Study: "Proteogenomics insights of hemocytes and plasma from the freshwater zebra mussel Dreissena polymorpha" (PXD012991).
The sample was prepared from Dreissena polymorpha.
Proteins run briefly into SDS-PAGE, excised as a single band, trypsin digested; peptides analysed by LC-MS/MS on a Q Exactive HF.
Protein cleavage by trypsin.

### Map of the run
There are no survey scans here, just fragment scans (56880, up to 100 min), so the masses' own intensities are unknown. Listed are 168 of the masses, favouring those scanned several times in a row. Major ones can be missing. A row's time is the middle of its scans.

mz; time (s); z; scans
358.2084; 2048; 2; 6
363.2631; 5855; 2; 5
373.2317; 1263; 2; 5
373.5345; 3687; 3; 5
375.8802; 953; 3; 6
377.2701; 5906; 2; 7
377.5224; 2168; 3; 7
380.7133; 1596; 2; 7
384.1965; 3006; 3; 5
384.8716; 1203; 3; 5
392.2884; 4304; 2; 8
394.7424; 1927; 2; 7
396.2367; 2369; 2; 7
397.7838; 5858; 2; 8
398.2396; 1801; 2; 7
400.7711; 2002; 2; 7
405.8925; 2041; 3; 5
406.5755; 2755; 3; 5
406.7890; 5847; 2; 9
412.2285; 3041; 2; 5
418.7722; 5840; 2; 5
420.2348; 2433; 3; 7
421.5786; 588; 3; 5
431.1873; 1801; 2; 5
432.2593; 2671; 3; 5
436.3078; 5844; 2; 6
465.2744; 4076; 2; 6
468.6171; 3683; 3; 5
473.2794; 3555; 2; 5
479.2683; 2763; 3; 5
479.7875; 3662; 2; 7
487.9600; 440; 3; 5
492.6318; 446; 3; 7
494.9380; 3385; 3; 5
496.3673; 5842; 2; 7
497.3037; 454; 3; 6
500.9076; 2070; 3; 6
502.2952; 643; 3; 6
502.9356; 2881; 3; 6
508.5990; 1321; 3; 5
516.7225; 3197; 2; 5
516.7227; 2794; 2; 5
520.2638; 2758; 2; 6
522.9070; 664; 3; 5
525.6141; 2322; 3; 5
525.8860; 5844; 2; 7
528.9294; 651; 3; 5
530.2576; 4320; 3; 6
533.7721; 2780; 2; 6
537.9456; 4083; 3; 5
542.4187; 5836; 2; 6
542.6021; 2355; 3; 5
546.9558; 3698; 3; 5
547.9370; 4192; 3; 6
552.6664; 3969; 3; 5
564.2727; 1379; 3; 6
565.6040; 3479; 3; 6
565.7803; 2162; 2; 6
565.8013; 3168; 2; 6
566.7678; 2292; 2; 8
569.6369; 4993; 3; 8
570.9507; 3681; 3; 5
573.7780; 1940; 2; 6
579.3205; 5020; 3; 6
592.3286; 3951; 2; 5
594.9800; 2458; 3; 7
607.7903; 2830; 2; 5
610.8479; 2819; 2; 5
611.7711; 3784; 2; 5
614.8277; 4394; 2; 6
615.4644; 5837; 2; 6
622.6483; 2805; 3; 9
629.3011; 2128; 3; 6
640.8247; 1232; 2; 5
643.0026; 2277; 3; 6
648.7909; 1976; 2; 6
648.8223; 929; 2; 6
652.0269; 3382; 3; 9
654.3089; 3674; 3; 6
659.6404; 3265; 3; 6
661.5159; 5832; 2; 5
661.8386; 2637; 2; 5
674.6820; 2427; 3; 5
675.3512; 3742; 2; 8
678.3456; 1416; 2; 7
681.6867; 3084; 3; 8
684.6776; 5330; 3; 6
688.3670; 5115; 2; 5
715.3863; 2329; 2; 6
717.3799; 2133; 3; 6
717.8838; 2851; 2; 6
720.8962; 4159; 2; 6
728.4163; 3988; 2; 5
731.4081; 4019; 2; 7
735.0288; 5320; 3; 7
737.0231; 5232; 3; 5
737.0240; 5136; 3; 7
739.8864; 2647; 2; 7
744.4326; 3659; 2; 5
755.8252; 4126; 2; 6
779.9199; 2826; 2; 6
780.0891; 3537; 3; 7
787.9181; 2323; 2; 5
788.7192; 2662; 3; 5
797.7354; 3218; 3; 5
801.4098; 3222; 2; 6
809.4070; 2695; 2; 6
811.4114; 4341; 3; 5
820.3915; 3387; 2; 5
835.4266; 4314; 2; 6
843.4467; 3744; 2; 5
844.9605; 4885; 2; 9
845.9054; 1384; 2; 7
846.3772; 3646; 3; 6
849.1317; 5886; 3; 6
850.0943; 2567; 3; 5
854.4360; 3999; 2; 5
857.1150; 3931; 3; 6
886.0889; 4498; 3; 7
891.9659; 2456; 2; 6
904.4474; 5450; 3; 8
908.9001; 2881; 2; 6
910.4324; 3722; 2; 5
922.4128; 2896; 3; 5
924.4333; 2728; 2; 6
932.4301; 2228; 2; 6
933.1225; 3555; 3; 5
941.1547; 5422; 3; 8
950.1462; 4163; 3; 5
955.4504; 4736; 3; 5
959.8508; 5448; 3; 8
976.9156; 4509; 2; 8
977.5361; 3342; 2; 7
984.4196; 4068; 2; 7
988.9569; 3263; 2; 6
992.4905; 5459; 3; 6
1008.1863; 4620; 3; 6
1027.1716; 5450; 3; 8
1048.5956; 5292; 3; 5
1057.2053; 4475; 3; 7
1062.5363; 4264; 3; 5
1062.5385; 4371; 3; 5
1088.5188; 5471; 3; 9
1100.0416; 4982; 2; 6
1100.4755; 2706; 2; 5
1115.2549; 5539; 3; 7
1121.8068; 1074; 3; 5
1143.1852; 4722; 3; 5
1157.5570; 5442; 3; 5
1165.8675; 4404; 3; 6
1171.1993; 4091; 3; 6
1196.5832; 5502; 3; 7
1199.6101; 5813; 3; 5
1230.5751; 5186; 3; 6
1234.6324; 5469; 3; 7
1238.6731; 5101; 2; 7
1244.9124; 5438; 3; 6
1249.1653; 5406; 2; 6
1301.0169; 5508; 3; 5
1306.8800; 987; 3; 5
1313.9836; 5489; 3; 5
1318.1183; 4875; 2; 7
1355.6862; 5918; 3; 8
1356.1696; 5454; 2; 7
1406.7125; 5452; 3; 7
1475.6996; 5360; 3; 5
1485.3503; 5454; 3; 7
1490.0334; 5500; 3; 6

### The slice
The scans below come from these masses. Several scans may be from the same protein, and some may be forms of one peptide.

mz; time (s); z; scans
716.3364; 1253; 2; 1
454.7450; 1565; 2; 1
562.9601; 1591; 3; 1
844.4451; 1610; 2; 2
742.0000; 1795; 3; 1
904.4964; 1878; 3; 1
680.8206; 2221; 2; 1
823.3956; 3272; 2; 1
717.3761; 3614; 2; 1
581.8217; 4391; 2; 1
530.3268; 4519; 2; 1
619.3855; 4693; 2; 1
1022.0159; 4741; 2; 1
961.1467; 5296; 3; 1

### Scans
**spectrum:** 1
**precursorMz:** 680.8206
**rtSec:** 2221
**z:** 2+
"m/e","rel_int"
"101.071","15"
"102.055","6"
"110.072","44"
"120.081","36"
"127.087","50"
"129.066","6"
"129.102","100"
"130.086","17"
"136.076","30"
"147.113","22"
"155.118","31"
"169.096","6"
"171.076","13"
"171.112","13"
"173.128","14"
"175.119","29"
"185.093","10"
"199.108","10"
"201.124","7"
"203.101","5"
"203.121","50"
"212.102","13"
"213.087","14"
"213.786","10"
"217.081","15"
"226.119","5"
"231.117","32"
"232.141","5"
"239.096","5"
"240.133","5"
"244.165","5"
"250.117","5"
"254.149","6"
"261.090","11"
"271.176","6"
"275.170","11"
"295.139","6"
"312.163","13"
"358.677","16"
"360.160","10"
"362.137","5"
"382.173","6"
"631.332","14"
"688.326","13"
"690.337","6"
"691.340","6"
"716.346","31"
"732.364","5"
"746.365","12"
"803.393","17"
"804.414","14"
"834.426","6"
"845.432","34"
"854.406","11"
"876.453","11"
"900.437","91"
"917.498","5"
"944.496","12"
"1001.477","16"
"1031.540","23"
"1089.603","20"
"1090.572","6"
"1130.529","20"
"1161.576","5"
Matched peaks: immonium Q 101.071, immonium E 102.055, y1 175.119, a2 203.121, b2 231.117, y2 232.141, y6^2 358.677, b3 360.160, internal MET 362.137, y6 716.346, y7 803.393, y8 900.437, y9 1001.477, y10 1130.529
ID: VMETPSPQC(cam)VGR
Probability correct: 99%

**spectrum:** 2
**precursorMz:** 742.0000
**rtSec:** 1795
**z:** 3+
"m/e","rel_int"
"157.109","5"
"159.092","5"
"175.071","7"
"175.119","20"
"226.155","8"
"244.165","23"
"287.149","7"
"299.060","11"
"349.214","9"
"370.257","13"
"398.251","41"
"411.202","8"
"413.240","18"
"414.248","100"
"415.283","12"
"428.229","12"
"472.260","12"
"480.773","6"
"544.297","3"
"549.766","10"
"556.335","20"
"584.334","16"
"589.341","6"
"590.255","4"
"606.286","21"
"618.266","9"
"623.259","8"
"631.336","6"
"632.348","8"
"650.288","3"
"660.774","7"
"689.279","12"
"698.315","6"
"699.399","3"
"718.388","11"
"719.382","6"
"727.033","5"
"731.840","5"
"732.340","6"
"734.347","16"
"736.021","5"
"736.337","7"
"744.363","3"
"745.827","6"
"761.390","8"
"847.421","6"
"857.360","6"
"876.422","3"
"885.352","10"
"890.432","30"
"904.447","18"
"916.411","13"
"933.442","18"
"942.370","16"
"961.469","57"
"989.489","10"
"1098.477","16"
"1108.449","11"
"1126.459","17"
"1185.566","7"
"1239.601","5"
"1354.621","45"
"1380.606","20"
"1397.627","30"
Matched peaks: y1-18 157.109, y1 175.119, b2-17 287.149, y11^2 549.766, y6 606.286, b10-18^2 623.259, b11^2 660.774, b12^2 689.279, y7 734.347, b13^2 745.827, y8 847.421, a6 857.360, b6 885.352, y9 904.447, b7 942.370, y10 961.469, b9-18 1108.449, b9 1126.459, y12 1185.566
ID: FRYEC(cam)EGPSHGGLQGASSER
Probability correct: 99%

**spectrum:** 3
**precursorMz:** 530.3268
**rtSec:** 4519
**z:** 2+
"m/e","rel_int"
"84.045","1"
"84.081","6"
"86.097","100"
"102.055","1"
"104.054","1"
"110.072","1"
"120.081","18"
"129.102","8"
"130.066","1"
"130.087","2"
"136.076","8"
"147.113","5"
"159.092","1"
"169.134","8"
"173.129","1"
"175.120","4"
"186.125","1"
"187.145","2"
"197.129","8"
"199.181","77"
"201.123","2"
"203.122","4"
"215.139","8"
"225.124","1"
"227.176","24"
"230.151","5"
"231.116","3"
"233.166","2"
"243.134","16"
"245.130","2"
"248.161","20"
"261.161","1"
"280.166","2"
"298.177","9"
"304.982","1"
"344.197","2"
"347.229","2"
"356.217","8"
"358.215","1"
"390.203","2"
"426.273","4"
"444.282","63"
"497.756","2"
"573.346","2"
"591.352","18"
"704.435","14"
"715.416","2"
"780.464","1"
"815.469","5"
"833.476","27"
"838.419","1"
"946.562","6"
Matched peaks: immonium E-18 84.045, immonium K-17 84.081, immonium L/I 86.097, immonium E 102.055, immonium F 120.081, y1-18 129.102, y1-17 130.087, y1 147.113, internal PV-28 169.134, internal VT-28 173.129, internal PV 197.129, a2 199.181, internal VT 201.123, internal LE-28 215.139, internal LE-18 225.124, b2 227.176, y2-18 230.151, internal LF-28 233.166, internal LE 243.134, internal FP 245.130, y2 248.161, internal LF 261.161, internal PVT-18 280.166, internal PVT 298.177, internal FPV 344.197, y3 347.229, b3 356.217, internal LFP 358.215, internal ELF 390.203, y4-18 426.273, y4 444.282, y5-18 573.346, y5 591.352, y6 704.435, y7-18 815.469, y7 833.476, y8 946.562
ID: LLELFPVTK
Probability correct: 99%

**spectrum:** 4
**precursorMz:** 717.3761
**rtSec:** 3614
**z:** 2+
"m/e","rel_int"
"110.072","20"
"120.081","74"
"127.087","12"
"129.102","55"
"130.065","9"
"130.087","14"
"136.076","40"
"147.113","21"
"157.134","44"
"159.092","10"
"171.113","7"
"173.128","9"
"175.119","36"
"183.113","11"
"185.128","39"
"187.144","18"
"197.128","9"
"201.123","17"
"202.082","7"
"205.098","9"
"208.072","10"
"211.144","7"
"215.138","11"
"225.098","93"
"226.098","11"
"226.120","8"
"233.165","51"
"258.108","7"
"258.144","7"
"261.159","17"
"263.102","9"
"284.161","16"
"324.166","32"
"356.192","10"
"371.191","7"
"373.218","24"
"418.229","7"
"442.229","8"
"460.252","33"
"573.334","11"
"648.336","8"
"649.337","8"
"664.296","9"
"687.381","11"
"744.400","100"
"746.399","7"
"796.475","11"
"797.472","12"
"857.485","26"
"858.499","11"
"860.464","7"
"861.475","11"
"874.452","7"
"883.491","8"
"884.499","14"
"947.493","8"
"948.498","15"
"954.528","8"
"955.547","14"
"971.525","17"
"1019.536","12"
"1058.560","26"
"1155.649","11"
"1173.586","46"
Matched peaks: immonium F 120.081, y1 175.119, a2 233.165, b2 261.159, y3-17 356.192, y3 373.218, y4 460.252, y5 573.334, y6 687.381, y7 744.400, y8 857.485, y9 971.525, y10 1058.560, y11 1173.586
ID: LFDSNIGNISPTR
Probability correct: 99%

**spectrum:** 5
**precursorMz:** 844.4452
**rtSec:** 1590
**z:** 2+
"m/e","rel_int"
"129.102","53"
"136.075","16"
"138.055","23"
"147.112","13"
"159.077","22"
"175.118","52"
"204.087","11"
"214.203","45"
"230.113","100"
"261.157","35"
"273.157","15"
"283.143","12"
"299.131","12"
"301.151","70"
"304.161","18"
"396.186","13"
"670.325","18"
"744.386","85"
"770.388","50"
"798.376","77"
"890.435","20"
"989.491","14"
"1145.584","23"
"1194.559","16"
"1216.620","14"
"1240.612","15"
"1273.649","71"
Matched peaks: y1-18 129.102, y1 147.112, b2 159.077, b3 230.113, y2 261.157, a4 273.157, b4-18 283.143, b4 301.151, y7 744.386, y11 1145.584, y12 1216.620, y13 1273.649
ID: SAAALGASDAKPESAVNK with an M+1 precursor
Probability correct: 90%

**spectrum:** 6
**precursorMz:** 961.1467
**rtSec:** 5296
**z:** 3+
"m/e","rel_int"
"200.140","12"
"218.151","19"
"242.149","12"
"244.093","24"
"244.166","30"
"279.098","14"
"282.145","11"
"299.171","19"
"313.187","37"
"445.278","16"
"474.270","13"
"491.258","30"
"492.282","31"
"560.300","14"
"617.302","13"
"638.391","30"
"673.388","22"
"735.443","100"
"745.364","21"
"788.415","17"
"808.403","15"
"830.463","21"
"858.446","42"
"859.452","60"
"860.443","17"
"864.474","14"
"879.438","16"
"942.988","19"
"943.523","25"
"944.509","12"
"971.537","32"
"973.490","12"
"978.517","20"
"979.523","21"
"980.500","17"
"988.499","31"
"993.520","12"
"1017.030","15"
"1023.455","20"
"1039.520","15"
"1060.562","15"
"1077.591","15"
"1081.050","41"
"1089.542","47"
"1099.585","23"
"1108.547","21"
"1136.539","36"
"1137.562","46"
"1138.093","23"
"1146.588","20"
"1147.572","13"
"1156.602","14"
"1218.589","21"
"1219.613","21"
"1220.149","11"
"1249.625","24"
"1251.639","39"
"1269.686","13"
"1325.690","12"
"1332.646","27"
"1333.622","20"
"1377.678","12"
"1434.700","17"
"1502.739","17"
Matched peaks: y2-18 200.140, y2 218.151, b2 279.098, internal IQG 299.171, y4 445.278, y5 560.300, y6 673.388, y7 788.415, y8 859.452, y9 988.499, b9 1023.455, y10 1089.542, a10 1108.547, b10 1136.539, y11 1218.589, b11 1249.625, b12 1377.678, b13 1434.700, y14 1502.739
ID: YDPSAFRDAIIQGLNETEADLDQVAK with an M+2 precursor
Probability correct: 99%

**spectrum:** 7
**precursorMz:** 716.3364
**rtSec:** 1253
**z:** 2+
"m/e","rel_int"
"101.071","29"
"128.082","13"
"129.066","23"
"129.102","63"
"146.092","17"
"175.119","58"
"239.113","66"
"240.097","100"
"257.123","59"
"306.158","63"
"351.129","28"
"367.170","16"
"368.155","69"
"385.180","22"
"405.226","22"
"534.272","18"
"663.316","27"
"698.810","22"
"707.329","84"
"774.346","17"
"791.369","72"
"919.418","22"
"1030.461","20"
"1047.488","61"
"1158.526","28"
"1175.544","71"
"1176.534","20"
Matched peaks: a1 101.071, y1 175.119, b2-18 239.113, b2-17 240.097, b2 257.123, y2 306.158, b3-18 367.170, b3-17 368.155, b3 385.180, y3 405.226, y4 534.272, y5 663.316, prec-18^2 707.329, y6-17 774.346, y6 791.369, y7 919.418, y8-17 1030.461, y8 1047.488, y9-17 1158.526, y9 1175.544
ID: QQQQQQEEVMR
Probability correct: 99%

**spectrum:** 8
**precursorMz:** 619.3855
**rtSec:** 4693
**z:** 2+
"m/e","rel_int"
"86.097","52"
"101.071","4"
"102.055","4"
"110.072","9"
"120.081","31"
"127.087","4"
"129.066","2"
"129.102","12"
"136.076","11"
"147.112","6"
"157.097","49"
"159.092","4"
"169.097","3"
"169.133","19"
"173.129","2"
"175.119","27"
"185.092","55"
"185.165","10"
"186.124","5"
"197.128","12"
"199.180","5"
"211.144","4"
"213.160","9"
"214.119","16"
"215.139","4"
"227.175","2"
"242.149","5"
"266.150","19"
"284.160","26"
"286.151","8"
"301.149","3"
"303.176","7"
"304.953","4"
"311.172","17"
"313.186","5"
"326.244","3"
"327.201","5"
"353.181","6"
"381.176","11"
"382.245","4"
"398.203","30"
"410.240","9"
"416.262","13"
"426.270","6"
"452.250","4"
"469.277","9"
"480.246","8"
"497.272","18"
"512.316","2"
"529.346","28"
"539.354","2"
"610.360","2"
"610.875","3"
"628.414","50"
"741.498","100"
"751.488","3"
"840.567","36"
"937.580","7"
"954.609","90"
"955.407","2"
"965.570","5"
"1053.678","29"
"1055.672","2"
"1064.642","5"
Matched peaks: immonium L/I 86.097, immonium Q 101.071, a2 157.097, internal PV-28 169.133, y1 175.119, b2 185.092, internal VL-28 185.165, internal VN-28 186.124, internal PV 197.128, internal LL-28 199.180, internal VL 213.160, internal VN 214.119, internal LL 227.175, internal LQ 242.149, b3-18 266.150, b3 284.160, y2-17 286.151, y2 303.176, internal PVN 311.172, internal VNV 313.186, internal LVL 326.244, internal NVL 327.201, b4-17 381.176, b4 398.203, internal PVNV 410.240, y3 416.262, internal VNVL 426.270, a5 469.277, b5-17 480.246, b5 497.272, y4-17 512.316, y4 529.346, b6 610.360, prec-17^2 610.875, y5 628.414, y6 741.498, y7 840.567, y8-17 937.580, y8 954.609, y9 1053.678
ID: SPVNVLVLLQR
Probability correct: 99%

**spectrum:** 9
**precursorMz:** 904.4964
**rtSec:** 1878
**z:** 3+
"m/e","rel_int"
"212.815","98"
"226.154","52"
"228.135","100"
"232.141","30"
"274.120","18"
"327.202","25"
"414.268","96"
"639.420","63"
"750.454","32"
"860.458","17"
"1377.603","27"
Matched peaks: internal PK 226.154, b2 228.135, b3 327.202, y4 414.268, y6 639.420, y7-17 750.454
ID: VQVQIHQQQQTQQQLQQPKPAVK with an M+1 precursor
Probability correct: 50%

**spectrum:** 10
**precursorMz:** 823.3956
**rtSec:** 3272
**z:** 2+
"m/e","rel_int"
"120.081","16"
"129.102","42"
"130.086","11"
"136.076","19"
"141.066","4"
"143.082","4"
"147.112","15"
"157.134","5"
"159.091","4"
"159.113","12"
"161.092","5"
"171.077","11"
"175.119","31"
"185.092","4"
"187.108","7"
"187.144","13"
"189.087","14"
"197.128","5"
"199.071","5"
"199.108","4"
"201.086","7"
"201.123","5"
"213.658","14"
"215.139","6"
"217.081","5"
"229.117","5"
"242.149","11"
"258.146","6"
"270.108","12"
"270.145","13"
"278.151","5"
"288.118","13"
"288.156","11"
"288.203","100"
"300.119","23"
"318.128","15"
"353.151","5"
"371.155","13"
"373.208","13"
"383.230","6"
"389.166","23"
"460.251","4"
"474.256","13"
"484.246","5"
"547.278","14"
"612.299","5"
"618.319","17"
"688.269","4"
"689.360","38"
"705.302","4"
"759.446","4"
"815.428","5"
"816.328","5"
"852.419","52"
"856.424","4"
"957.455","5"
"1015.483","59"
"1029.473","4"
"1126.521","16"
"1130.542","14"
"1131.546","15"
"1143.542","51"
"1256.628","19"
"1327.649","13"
Matched peaks: immonium Y 136.076, internal AA 143.082, a2 161.092, b2-18 171.077, y1 175.119, b2 189.087, internal SE-18 199.071, internal EA 201.086, internal DI-28 201.123, internal SE 217.081, internal DI 229.117, internal LQ 242.149, internal SEA-18 270.108, internal SEA 288.118, y2 288.203, b3-18 300.119, b3 318.128, b4-18 371.155, b4 389.166, y4 460.251, y5 547.278, b6-18 612.299, y6 618.319, y7 689.360, y8 852.419, y9 1015.483, y10-17 1126.521, y10 1143.542, y11 1256.628
ID: TSEALQYYAASGDIR with an M+1 precursor
Probability correct: 99%

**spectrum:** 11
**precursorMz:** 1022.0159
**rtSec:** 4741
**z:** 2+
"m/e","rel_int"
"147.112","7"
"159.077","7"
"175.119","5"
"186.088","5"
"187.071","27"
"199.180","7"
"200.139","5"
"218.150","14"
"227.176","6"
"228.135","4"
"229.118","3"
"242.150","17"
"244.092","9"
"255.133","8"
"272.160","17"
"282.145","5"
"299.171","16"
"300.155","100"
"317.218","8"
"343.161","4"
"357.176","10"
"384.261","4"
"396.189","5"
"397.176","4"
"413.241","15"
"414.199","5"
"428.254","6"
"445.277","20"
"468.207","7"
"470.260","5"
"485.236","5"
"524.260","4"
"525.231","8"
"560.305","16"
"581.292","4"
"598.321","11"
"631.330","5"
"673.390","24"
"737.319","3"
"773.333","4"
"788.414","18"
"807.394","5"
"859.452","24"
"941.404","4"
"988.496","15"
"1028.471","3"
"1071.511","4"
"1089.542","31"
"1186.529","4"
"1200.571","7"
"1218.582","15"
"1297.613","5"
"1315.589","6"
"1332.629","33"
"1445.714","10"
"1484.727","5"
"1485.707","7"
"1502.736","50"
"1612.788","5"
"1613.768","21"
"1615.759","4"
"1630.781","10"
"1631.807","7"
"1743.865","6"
Matched peaks: y1 147.112, a2 159.077, internal QG 186.088, b2 187.071, internal II-28 199.180, y2-18 200.139, y2 218.150, internal II 227.176, internal LN 228.135, internal DL 229.118, internal IQ 242.150, internal NE 244.092, a3 272.160, b3-18 282.145, internal IQG 299.171, b3 300.155, y3 317.218, internal DQV 343.161, internal LNE 357.176, b4 413.241, internal GLNE 414.199, y4-17 428.254, y4 445.277, y5 560.305, b6-17 581.292, b6 598.321, y6 673.390, y7 788.414, y15-17^2 807.394, y8 859.452, y9 988.496, y10 1089.542, y11-18 1200.571, y11 1218.582, y12-17 1315.589, y12 1332.629, y13 1445.714, y14-18 1484.727, y14-17 1485.707, y14 1502.736, y15-18 1612.788, y15-17 1613.768, y15 1630.781, y16 1743.865
ID: DAIIQGLNETEADLDQVAK
Probability correct: 99%

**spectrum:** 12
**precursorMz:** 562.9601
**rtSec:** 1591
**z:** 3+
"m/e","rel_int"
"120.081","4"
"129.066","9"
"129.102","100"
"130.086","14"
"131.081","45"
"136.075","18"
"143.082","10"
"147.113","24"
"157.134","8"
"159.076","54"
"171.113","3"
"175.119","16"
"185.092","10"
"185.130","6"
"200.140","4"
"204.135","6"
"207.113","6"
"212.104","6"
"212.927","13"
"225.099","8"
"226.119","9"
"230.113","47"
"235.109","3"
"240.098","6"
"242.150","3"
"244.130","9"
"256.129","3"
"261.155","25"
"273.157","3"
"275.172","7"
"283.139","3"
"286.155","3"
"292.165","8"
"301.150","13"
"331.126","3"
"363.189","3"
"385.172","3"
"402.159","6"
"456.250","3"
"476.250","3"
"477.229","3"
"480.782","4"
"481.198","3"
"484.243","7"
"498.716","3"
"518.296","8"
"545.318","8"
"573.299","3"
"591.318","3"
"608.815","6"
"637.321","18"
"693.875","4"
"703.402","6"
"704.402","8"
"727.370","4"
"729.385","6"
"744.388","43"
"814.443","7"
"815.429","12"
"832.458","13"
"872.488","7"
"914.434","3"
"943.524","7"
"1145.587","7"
Matched peaks: internal GA 129.066, y1-18 129.102, y1-17 130.086, y2^2 131.081, internal AA 143.082, y1 147.113, internal AL-28 157.134, b2 159.076, internal LG 171.113, internal AL 185.130, internal AK 200.140, b3-18 212.104, b3 230.113, internal ALG 242.150, y2-17 244.130, y2 261.155, a4 273.157, b4-18 283.139, b4 301.150, internal GASD 331.126, internal PESA 385.172, internal PESAV 484.243, y5 518.296, y11^2 573.299, y12^2 608.815, y13^2 637.321, y14^2 693.875, y7-17 727.370, y15^2 729.385, y7 744.388, y8 872.488, y9 943.524, y11 1145.587
ID: SAAALGASDAKPESAVNK
Probability correct: 99%

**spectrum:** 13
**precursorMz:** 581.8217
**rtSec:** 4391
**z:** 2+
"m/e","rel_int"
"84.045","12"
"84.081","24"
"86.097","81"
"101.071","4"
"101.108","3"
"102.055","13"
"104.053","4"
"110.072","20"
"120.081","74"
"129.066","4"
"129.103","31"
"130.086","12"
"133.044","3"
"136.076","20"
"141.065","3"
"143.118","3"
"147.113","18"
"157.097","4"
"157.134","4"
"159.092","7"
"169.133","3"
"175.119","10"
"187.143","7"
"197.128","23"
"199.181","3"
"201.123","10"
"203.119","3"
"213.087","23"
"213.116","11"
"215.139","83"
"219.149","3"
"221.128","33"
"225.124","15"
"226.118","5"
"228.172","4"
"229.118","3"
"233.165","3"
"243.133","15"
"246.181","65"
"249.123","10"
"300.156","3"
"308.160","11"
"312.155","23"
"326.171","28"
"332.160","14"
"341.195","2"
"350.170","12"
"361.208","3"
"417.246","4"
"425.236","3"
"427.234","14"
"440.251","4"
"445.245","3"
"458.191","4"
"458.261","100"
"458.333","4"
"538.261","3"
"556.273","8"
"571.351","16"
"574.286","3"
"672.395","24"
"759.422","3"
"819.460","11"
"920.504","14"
Matched peaks: immonium E-18 84.045, immonium K-17 84.081, immonium L/I 86.097, immonium K 101.108, a1 102.055, immonium F 120.081, y1-18 129.103, y1-17 130.086, y1 147.113, internal PD 213.087, a2 215.139, internal TF-28 221.128, b2-18 225.124, y2-18 228.172, b2 243.133, y2 246.181, internal TF 249.123, internal PDV 312.155, b3-18 326.171, internal TFT-18 332.160, internal TFT 350.170, y3 361.208, internal IPDV 425.236, y4-18 440.251, y4 458.261, y5 571.351, b5-18 574.286, y6 672.395, y7 819.460, y8 920.504
ID: ELTFTIPDVK
Probability correct: 99%

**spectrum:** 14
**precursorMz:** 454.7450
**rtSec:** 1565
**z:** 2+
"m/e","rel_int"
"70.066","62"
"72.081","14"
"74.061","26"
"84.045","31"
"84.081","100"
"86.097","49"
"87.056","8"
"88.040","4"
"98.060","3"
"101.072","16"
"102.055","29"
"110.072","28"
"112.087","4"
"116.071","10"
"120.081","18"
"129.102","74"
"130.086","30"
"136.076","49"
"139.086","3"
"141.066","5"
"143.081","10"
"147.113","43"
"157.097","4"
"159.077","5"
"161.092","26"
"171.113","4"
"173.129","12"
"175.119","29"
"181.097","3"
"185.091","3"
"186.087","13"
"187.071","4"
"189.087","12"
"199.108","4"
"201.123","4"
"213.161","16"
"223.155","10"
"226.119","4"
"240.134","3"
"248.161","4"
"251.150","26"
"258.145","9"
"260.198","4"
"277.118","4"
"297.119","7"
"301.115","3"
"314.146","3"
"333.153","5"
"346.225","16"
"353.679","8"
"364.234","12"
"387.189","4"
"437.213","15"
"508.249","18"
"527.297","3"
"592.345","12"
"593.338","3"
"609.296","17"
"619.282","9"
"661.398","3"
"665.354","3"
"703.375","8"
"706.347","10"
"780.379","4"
Matched peaks: a1 74.061, immonium Q-17 84.045, immonium K-17 84.081, immonium L/I 86.097, immonium Q 101.072, immonium F 120.081, y1-18 129.102, y1-17 130.086, y1 147.113, a2 161.092, b2 189.087, y2 260.198, internal QGQ 314.146, y5 592.345, y6-17 703.375
ID: TSQGQFIK
Probability correct: 65%
Apparently also in the isolation window: GGSPTAFDR, 2+, precursor 454.22. Ions: y1 175.119, y3 437.213, y4 508.249, y5 609.296, y6 706.347

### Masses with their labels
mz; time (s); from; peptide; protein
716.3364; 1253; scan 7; QQQQQQEEVMR; GYF domain-containing protein (A0A9D4GJW4)
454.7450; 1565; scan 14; TSQGQFIK (uncertain); Ras GTPase-activating protein-binding protein 2 (A0A9D4LUI1), if the peptide is right
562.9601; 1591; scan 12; SAAALGASDAKPESAVNK; GYF domain-containing protein (A0A9D4GJW4)
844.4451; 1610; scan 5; SAAALGASDAKPESAVNK with an M+1 precursor; GYF domain-containing protein (A0A9D4GJW4)
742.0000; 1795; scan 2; FRYEC(cam)EGPSHGGLQGASSER; RHD domain-containing protein (A0A9D4LVX5)
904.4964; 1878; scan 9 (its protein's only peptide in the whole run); VQVQIHQQQQTQQQLQQPKPAVK with an M+1 precursor (uncertain); C2H2-type domain-containing protein (A0A9D3YFT8), if the peptide is right (rests on one peptide)
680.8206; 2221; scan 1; VMETPSPQC(cam)VGR; Ras GTPase-activating protein-binding protein 2 (A0A9D4LUI1)
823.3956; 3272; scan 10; TSEALQYYAASGDIR with an M+1 precursor; RHD domain-containing protein (A0A9D4LVX5)
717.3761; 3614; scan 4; LFDSNIGNISPTR; RHD domain-containing protein (A0A9D4LVX5)
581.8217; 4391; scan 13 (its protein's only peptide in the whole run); ELTFTIPDVK; Ig-like domain-containing protein (A0A9D3Z494) (rests on one peptide)
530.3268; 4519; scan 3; LLELFPVTK; W2 domain-containing protein (A0A9D4MLZ7)
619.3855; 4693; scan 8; SPVNVLVLLQR; RHD domain-containing protein (A0A9D4LVX5)
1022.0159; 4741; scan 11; DAIIQGLNETEADLDQVAK; W2 domain-containing protein (A0A9D4MLZ7)
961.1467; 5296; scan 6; YDPSAFRDAIIQGLNETEADLDQVAK with an M+2 precursor; W2 domain-containing protein (A0A9D4MLZ7)

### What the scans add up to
- Scans 2, 4, 8 and 10: 4 peptides of RHD domain-containing protein (DPMN_026816, A0A9D4LVX5). These scans cover residues 59-78, 315-325, 852-866 and 1260-1272 of its 1347 residues.
- Scans 3, 6 and 11: 3 peptides of W2 domain-containing protein (DPMN_001993, A0A9D4MLZ7). These scans cover residues 78-103 and 269-277 of its 468 residues.
- Scans 5, 7 and 12: 2 peptides of GYF domain-containing protein (DPMN_120162, A0A9D4GJW4). These scans cover residues 435-452 and 887-897 of its 1283 residues.